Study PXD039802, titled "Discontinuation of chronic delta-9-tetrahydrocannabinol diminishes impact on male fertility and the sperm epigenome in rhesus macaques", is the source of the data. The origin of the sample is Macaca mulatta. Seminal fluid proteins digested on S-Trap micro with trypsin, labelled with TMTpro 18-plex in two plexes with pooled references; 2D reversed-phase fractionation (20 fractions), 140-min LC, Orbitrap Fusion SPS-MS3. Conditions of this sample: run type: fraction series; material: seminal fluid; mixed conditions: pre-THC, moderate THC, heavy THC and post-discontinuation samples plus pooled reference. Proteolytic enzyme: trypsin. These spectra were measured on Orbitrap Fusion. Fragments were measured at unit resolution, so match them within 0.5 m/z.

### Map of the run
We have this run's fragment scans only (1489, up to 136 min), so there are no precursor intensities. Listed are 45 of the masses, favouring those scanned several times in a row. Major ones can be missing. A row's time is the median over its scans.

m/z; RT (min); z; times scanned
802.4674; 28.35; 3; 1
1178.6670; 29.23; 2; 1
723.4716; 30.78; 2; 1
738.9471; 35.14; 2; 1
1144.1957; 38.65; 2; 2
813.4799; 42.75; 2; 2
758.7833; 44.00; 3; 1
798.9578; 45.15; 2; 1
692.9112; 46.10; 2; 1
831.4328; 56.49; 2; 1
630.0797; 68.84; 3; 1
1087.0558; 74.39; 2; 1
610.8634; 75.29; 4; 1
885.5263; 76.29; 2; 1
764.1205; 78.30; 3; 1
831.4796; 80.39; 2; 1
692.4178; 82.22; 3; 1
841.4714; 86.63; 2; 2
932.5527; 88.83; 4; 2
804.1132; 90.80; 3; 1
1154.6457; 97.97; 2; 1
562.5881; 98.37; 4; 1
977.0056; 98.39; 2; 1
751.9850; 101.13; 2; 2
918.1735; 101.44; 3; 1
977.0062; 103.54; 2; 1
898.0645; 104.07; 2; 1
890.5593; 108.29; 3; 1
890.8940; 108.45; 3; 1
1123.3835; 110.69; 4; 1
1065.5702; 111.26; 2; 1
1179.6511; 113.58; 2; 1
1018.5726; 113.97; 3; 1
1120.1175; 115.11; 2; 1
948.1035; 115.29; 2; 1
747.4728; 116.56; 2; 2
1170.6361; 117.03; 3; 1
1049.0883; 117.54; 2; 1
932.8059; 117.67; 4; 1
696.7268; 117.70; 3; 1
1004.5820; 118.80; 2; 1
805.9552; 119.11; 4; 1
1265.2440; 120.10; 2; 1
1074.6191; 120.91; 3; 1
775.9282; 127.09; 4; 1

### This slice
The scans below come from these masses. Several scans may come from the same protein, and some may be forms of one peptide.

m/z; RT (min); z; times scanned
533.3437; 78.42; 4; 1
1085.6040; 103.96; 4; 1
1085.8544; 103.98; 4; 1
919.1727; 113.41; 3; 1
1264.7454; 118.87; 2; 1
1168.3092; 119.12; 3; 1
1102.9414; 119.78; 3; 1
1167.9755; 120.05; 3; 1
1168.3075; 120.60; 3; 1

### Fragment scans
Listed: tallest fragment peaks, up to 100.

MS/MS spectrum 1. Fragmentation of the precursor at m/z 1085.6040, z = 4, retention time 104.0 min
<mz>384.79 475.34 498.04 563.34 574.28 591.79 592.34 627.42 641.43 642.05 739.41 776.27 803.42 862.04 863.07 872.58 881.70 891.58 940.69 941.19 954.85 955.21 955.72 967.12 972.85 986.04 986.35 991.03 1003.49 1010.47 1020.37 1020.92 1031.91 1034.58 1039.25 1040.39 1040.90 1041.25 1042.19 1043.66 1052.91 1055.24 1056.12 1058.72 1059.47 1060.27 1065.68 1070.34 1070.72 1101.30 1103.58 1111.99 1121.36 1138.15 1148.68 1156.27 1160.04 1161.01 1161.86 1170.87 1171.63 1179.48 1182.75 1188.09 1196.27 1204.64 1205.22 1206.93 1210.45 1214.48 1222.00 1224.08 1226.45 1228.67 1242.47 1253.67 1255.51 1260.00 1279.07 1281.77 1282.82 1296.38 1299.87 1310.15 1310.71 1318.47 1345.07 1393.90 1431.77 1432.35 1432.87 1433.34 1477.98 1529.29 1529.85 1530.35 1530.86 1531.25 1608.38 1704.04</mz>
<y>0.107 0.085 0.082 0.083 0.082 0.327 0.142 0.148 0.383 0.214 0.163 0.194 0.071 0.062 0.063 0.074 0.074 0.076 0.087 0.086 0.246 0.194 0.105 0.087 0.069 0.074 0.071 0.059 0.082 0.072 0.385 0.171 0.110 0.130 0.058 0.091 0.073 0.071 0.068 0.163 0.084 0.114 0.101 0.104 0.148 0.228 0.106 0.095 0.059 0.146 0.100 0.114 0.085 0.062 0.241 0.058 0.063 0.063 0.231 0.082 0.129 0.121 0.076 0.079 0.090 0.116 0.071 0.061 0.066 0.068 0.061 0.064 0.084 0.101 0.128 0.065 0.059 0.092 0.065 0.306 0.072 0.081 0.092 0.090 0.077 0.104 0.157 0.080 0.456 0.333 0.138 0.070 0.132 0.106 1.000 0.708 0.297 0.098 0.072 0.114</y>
Matched peaks: y15++ = 1156.27 | y16++ +P = 1204.64 | y18++ +PI = 1310.15 | y20++ +PF = 1431.77 | y22++ +PV = 1529.85 | y22+++ = 1020.37 | y28+++ = 1210.45 | b2+ +(tmtpro)-AV = 475.34 | b3+ +V = 574.28 | b5++ +HG = 384.79 | b6+ +I = 881.70 | b7++ +L = 498.04 | b8++ +M = 563.34 | b9+ +G = 1182.75 | b9++ = 591.79 | b10+ +V = 1281.77 | b10++ = 641.43 | b12+ +PV = 1477.98 | b12++ = 739.41 | b21++ = 1214.48 | b14-H2O+ = 1704.04 | b18-H2O++ = 1070.72 | b10+ iso1 = 1282.82
Matches:
- (tmtpro)-AVVHGILMGVPVPFPIPEPDGC(cam)K(tmtpro)SGINC(cam)PIQK(tmtpro) (confidence 0.90)

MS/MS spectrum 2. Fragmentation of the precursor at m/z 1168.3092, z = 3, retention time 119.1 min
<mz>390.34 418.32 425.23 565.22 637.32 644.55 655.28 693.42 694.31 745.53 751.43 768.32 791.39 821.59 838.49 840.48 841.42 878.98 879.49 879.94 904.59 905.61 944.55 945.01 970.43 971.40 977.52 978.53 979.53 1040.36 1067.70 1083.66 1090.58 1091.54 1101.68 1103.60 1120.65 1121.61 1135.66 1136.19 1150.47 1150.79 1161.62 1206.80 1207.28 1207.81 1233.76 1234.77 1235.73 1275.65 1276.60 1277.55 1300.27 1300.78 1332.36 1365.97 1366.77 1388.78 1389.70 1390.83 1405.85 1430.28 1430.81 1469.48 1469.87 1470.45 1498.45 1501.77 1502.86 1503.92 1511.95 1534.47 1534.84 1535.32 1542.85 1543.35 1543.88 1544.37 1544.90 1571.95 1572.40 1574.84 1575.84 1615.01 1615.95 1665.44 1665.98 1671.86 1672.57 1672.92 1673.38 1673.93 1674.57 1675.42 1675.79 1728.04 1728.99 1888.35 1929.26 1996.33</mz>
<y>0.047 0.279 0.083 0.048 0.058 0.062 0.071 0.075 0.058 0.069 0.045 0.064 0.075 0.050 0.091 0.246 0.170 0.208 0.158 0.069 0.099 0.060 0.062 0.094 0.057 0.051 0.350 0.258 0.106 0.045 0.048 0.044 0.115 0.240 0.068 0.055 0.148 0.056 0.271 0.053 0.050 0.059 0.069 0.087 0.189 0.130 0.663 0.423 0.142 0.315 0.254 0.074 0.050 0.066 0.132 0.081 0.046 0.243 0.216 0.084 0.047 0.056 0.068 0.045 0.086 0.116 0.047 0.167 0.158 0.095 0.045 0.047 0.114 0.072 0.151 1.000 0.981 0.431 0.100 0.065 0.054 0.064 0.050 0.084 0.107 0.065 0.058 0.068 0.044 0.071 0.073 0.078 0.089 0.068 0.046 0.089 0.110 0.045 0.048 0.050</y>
Matched peaks: y4+ = 565.22 | y5+ +Q = 693.42 | y6+ +F = 840.48 | y7+ +H = 977.52 | y8+ +I = 1090.58 | y9+ +A = 1161.62 | y11+ +LN(deam) = 1389.70 | y12+ +L = 1502.86 | y13+ +L = 1615.95 | y14+ +L = 1728.99 | y19++ = 1135.66 | y22++ +SEL = 1300.27 | y24++ +FL = 1430.28 | y26++ +PE = 1543.35 | b1+ +(tmtpro)-I = 418.32 | b3+ +PE = 644.55 | b4+ +F = 791.39 | b5+ +L = 904.59 | b7+ +SE = 1120.65 | b8+ +L = 1233.76 | b11+ +PED = 1574.84 | b14++ +TVL = 945.01 | b19++ = 1207.28 | b21++ +IH = 1332.36 | b22++ +F = 1405.85 | b23++ +Q = 1469.87 | b24++ +G = 1498.45 | b25++ +F = 1571.95 | y26-H2O++ = 1534.47 | b13-H2O++ = 878.98 | a1+ = 390.34 | b12++ or y21+++ = 838.49 | y6+ iso1 = 841.42 | b5+ iso1 = 905.61 | y7+ iso1 = 978.53 | b7+ iso1 = 1121.61 | b8+ iso1 = 1234.77 | y11+ iso1 = 1390.83 | y12+ iso1 = 1503.92 | b11+ iso1 = 1575.84
Matches:
- (tmtpro)-IPEFLSELPEDTVLLLLN(deam)AIHFQGFWR (confidence 0.75)

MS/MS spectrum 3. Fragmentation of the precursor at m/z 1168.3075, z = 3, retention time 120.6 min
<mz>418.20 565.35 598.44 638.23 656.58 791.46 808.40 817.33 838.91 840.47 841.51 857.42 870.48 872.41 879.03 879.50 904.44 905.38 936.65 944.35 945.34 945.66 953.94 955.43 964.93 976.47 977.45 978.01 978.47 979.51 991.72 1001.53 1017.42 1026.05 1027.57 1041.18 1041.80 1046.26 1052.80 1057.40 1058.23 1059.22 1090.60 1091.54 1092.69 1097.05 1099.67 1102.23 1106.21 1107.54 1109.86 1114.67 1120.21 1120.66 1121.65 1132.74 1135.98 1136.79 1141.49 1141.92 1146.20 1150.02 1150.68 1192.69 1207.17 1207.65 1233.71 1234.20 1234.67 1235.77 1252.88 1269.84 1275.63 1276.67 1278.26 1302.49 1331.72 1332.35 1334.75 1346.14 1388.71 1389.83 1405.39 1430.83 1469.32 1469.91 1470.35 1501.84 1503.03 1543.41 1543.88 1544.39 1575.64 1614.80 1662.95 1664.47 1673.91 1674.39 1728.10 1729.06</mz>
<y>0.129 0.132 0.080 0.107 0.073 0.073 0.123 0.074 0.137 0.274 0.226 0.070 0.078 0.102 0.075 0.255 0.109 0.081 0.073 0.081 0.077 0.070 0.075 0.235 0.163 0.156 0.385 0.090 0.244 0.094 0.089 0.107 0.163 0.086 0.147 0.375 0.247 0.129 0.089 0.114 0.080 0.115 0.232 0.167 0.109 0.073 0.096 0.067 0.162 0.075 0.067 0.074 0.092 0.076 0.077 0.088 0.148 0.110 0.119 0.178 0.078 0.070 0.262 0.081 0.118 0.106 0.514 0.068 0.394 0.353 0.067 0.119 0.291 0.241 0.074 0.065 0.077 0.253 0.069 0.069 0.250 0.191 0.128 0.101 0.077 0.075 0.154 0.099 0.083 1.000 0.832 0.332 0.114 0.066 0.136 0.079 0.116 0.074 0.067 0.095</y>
Matched peaks: y4+ = 565.35 | y6+ +FQ = 840.47 | y7+ +H = 977.45 | y8+ +I = 1090.60 | y10+ +NA = 1275.63 | y11+ +L = 1388.71 | y12+ +L = 1501.84 | y13+ +L = 1614.80 | y14+ +L = 1728.10 | b1+ +(tmtpro)-I = 418.20 | b4+ +PEF = 791.46 | b6+ +LS = 991.72 | b7+ +E = 1120.66 | b8+ +L = 1233.71 | b15++ = 1001.53 | b19++ = 1207.17 | b21++ +IH = 1331.72 | b22++ +F = 1405.39 | b23++ +Q = 1469.32 | b26++ +GFW = 1664.47 | b13-H2O++ = 879.03 | b5+ or y23+++ = 904.44 | y8+ iso1 = 1091.54 | y10+ iso1 = 1276.67 | y11+ iso1 = 1389.83 | y12+ iso1 = 1503.03
Matches:
- (tmtpro)-IPEFLSELPEDTVLLLLNAIHFQGFWR picked at isotope +1 (confidence 0.55)
- (tmtpro)-IPEFLSELPEDTVLLLLN(deam)AIHFQGFWR (confidence 0.35)
- (tmtpro)-IPEFLSELPEDTVLLLLNAIHFQ(deam)GFWR (confidence 0.10)

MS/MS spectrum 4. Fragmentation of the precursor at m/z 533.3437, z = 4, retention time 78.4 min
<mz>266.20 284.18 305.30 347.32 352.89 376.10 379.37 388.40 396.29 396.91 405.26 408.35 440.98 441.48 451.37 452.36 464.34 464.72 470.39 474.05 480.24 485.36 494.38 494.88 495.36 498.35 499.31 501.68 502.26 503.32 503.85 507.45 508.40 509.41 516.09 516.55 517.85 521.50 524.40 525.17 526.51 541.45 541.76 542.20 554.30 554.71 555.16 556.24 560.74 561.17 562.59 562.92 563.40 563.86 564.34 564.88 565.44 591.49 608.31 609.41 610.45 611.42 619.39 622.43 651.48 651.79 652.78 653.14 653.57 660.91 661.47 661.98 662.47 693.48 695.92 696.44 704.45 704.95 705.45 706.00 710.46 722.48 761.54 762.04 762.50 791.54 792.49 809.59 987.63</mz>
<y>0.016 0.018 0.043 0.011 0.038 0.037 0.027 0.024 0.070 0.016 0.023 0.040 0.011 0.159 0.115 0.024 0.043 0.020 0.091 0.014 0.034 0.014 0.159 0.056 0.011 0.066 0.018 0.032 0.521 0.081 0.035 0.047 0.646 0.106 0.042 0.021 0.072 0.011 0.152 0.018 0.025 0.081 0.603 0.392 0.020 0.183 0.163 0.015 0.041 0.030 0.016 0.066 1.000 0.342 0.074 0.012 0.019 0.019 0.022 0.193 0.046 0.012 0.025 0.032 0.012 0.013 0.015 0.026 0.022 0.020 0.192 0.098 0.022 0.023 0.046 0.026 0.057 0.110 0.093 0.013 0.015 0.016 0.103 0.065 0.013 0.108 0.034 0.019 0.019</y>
Matched peaks: y1+ +K(tmtpro) = 451.37 | y2+ +G = 508.40 | y3+ +T = 609.41 | b3+ +(tmtpro)-LFG = 622.43 | b4+ +A = 693.48 | b5++ +K(tmtpro) = 563.40 | b7++ +PV = 661.47 | b8++ +S = 704.95 | b9++ +L = 761.54 | y4-H2O+ = 704.45 | y5-H2O+ = 791.54 | y7-H2O++ = 494.38 | y1+ iso1 = 452.36 | y2+ iso1 = 509.41 | y3+ iso1 = 610.45
Matches:
- (tmtpro)-LFGAK(tmtpro)PVSLTGK(tmtpro) (confidence 0.99)

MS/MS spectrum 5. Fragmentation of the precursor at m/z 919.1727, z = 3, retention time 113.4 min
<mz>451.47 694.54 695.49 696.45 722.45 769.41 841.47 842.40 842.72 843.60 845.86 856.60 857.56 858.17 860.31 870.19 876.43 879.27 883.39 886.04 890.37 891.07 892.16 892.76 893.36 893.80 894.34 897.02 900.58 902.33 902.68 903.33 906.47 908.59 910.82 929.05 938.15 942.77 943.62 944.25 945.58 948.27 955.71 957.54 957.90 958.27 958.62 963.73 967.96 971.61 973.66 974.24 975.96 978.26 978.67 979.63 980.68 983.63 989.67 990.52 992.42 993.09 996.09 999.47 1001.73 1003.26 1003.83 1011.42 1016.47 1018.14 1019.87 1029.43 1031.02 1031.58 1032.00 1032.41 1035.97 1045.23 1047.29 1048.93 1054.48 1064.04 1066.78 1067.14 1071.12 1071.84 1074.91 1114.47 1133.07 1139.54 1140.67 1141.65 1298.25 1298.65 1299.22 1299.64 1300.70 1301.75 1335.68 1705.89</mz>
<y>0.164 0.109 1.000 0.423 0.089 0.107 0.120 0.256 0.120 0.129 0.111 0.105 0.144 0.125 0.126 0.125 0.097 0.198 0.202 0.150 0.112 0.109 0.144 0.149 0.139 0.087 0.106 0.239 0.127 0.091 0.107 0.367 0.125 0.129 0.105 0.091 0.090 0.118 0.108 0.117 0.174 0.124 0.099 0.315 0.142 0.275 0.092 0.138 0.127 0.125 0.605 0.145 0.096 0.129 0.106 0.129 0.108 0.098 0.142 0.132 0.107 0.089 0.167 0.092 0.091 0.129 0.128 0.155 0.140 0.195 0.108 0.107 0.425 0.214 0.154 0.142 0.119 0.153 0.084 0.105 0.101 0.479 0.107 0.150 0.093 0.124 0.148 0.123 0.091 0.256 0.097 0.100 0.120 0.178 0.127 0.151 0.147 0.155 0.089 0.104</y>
Matched peaks: y1+ +K(tmtpro) = 451.47 | y3+ +PF = 695.49 | y4+ +F = 842.40 | y5+ +H = 979.63 | y16++ = 1133.07 | b3+ +(tmtpro)-WFM = 769.41 | b5+ +LE = 1011.42 | b6+ +Q = 1139.54 | b11+ = 1705.89 | b13++ +AH = 957.54 | b14++ +F = 1031.02 | y3+ iso1 = 696.45 | b6+ iso1 = 1140.67
Matches:
- (tmtpro)-WFMLEQPEIQVAHFPFK(tmtpro) (confidence 0.99)

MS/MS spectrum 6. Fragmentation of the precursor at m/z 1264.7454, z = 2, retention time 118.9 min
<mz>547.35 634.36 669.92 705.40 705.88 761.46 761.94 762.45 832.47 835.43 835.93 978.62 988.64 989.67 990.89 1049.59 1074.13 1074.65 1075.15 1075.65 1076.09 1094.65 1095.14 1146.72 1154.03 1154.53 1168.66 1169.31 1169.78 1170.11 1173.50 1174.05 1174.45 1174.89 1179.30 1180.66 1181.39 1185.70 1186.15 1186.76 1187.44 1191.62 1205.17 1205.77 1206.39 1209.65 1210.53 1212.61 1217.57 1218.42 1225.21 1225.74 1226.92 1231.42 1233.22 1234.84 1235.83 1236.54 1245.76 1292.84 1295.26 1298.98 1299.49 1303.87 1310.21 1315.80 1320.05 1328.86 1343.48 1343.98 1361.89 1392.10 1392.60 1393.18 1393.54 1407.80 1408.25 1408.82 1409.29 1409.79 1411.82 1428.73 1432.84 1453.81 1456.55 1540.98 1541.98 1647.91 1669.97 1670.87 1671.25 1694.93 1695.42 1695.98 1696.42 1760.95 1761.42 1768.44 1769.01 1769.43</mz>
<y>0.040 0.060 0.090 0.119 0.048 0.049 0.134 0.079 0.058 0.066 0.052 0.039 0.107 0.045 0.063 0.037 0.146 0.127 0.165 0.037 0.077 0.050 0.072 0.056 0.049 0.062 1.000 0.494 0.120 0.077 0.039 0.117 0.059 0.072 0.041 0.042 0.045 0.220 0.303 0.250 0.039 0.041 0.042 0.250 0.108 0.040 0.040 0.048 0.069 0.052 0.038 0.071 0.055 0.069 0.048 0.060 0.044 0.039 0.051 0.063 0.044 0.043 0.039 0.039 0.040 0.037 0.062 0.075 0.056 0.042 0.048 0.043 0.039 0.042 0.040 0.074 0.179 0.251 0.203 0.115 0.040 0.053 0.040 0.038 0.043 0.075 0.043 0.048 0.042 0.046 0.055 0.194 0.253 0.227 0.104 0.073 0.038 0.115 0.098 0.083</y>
Matched peaks: none made
Matches: no peptide assigned

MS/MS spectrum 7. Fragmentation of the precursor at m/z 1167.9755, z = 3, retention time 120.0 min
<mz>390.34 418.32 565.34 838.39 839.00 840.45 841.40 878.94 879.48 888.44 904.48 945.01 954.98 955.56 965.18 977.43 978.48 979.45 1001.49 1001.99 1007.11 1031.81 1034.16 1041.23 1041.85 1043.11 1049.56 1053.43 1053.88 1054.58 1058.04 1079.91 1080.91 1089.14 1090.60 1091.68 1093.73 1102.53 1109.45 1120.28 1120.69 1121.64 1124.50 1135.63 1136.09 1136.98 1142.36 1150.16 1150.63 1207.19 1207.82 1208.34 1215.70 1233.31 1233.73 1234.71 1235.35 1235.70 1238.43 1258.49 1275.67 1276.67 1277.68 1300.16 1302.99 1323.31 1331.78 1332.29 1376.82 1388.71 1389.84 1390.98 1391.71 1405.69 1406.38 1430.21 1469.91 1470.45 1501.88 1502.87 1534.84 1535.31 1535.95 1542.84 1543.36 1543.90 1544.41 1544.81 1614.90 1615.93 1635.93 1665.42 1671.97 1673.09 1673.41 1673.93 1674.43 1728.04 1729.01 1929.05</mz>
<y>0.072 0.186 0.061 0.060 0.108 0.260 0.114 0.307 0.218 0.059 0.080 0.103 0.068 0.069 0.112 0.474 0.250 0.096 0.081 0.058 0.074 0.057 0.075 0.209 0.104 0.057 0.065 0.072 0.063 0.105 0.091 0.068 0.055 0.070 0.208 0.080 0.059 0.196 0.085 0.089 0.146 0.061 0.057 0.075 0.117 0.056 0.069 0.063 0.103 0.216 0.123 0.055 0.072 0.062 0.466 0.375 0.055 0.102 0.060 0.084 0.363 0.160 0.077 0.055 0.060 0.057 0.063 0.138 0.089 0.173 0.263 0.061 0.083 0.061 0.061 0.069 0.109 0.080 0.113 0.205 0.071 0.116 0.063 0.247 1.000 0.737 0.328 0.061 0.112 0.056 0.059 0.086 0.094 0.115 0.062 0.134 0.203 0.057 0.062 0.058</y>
Matched peaks: y4+ = 565.34 | y6+ +FQ = 840.45 | y7+ +H = 977.43 | y8+ +I = 1090.60 | y10+ +NA = 1275.67 | y11+ +L = 1388.71 | y12+ +L = 1501.88 | y13+ +L = 1614.90 | y14+ +L = 1728.04 | y26++ = 1542.84 | b1+ +(tmtpro)-I = 418.32 | b5+ = 904.48 | b7+ +SE = 1120.69 | b8+ +L = 1233.73 | b14++ = 945.01 | b15++ +L = 1001.49 | b16++ +L = 1058.04 | b21++ = 1331.78 | y16-H2O++ = 955.56 | b8-H2O+ = 1215.70 | b13-H2O++ = 878.94 | a1+ = 390.34 | y6+ iso1 = 841.40 | y7+ iso1 = 978.48 | y8+ iso1 = 1091.68 | b7+ iso1 = 1121.64 | b8+ iso1 = 1234.71 | y10+ iso1 = 1276.67 | y13+ iso1 = 1615.93 | y14+ iso1 = 1729.01
Matches:
- (tmtpro)-IPEFLSELPEDTVLLLLNAIHFQGFWR (confidence 0.99)

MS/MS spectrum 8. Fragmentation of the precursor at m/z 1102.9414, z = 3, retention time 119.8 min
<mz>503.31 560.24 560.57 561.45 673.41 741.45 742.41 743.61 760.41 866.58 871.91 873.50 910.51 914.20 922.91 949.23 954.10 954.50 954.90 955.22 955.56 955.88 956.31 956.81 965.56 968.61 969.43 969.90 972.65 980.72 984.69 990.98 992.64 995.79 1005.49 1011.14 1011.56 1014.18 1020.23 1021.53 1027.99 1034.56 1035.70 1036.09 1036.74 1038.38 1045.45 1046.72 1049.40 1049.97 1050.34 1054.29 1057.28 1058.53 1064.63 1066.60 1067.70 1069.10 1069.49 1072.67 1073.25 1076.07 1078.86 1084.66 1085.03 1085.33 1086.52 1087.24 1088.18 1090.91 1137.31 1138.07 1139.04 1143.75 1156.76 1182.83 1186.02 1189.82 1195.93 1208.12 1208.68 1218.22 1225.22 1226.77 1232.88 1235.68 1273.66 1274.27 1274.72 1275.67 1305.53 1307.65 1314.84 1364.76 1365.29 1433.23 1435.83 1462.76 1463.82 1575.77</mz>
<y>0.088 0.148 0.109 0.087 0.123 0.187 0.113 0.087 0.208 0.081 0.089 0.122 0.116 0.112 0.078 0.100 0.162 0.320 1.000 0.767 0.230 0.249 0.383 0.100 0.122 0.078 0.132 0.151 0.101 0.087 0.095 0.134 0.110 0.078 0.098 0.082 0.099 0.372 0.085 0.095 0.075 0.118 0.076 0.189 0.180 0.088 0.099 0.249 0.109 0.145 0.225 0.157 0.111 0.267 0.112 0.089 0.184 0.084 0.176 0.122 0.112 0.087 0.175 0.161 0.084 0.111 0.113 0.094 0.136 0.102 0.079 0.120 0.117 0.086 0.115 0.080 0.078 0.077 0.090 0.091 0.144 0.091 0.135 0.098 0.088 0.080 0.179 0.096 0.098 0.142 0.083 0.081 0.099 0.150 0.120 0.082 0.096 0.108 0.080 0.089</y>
Matched peaks: y4+ = 503.31 | y5+ +G = 560.24 | y6+ +L = 673.41 | y7+ +S = 760.41 | y8+ +L = 873.50 | y20++ = 992.64 | y21++ +L = 1049.40 | b11+ = 1435.83 | b15++ = 910.51 | b17++ +VA = 995.79 | b20++ +TAL = 1138.07 | b23++ +SAL = 1273.66 | a7+ = 968.61 | y26++ or b10-NH3+ = 1305.53
Matches:
- (tmtpro)-SSMSPTTNVLLSPLSVATALSALSLGAEQR picked at isotope +1 (confidence 0.90)

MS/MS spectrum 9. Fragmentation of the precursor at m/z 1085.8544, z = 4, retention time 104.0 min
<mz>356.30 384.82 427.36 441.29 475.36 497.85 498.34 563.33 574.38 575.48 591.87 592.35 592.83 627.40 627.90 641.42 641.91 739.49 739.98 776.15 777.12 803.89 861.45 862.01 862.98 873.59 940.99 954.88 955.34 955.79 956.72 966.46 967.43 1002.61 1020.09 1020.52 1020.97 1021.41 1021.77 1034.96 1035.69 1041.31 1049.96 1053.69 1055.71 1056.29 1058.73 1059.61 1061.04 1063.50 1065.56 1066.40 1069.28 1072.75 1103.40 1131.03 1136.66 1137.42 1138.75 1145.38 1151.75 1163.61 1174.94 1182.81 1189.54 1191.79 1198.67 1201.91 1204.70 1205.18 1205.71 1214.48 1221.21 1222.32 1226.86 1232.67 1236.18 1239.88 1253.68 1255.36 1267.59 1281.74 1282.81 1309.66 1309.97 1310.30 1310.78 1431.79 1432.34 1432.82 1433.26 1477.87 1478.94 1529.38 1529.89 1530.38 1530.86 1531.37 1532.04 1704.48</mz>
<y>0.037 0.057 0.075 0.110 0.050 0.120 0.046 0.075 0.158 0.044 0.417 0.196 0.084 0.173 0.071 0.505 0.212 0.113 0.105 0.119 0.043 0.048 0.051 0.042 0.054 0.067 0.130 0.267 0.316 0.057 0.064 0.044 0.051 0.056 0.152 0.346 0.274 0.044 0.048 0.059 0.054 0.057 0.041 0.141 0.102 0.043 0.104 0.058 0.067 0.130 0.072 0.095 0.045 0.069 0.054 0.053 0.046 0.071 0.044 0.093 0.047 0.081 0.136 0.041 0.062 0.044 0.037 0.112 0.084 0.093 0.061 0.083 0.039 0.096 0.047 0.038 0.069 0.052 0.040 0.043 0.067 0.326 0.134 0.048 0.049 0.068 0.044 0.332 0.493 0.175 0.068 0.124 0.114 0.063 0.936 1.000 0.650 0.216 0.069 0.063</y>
Matched peaks: y6+ = 1063.50 | y16++ = 1204.70 | y18++ +PI = 1309.97 | y20++ +PF = 1431.79 | y20+++ = 955.34 | y22++ +PV = 1529.89 | y22+++ = 1020.52 | b3+ +(tmtpro)-AVV = 574.38 | b4++ +H = 356.30 | b5++ +G = 384.82 | b6++ +I = 441.29 | b7++ +L = 497.85 | b8++ +M = 563.33 | b9+ +G = 1182.81 | b9++ = 591.87 | b10+ +V = 1281.74 | b10++ = 641.42 | b12+ +PV = 1477.87 | b12++ = 739.49 | b21++ = 1214.48 | b3+ iso1 = 575.48 | b10+ iso1 = 1282.81 | b12+ iso1 = 1478.94
Matches:
- (tmtpro)-AVVHGILMGVPVPFPIPEPDGC(cam)K(tmtpro)SGINC(cam)PIQK(tmtpro) picked at isotope +1 (confidence 0.85)

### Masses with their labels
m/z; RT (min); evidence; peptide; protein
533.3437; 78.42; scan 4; (tmtpro)-LFGAK(tmtpro)PVSLTGK(tmtpro); SERPINF2
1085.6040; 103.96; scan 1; (tmtpro)-AVVHGILMGVPVPFPIPEPDGC(cam)K(tmtpro)SGINC(cam)PIQK(tmtpro); NPC2
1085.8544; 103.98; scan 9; (tmtpro)-AVVHGILMGVPVPFPIPEPDGC(cam)K(tmtpro)SGINC(cam)PIQK(tmtpro) picked at isotope +1; NPC2
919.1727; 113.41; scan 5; (tmtpro)-WFMLEQPEIQVAHFPFK(tmtpro); SERPINF2
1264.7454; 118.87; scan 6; unknown; -
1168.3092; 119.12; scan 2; (tmtpro)-IPEFLSELPEDTVLLLLN(deam)AIHFQGFWR (uncertain); SERPINF2, if the peptide is right
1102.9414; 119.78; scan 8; (tmtpro)-SSMSPTTNVLLSPLSVATALSALSLGAEQR picked at isotope +1; SERPINF1
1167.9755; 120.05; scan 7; (tmtpro)-IPEFLSELPEDTVLLLLNAIHFQGFWR; SERPINF2
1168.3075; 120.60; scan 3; (tmtpro)-IPEFLSELPEDTVLLLLNAIHFQGFWR picked at isotope +1 (uncertain); SERPINF2

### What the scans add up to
- Scans 3, 4, 5 and 7: 3 peptides of Serpin family F member 2 (SERPINF2, F7BTD3). These scans cover residues 288-299, 319-345 and 380-396 of its 594 residues. Scan 2 may belong here too.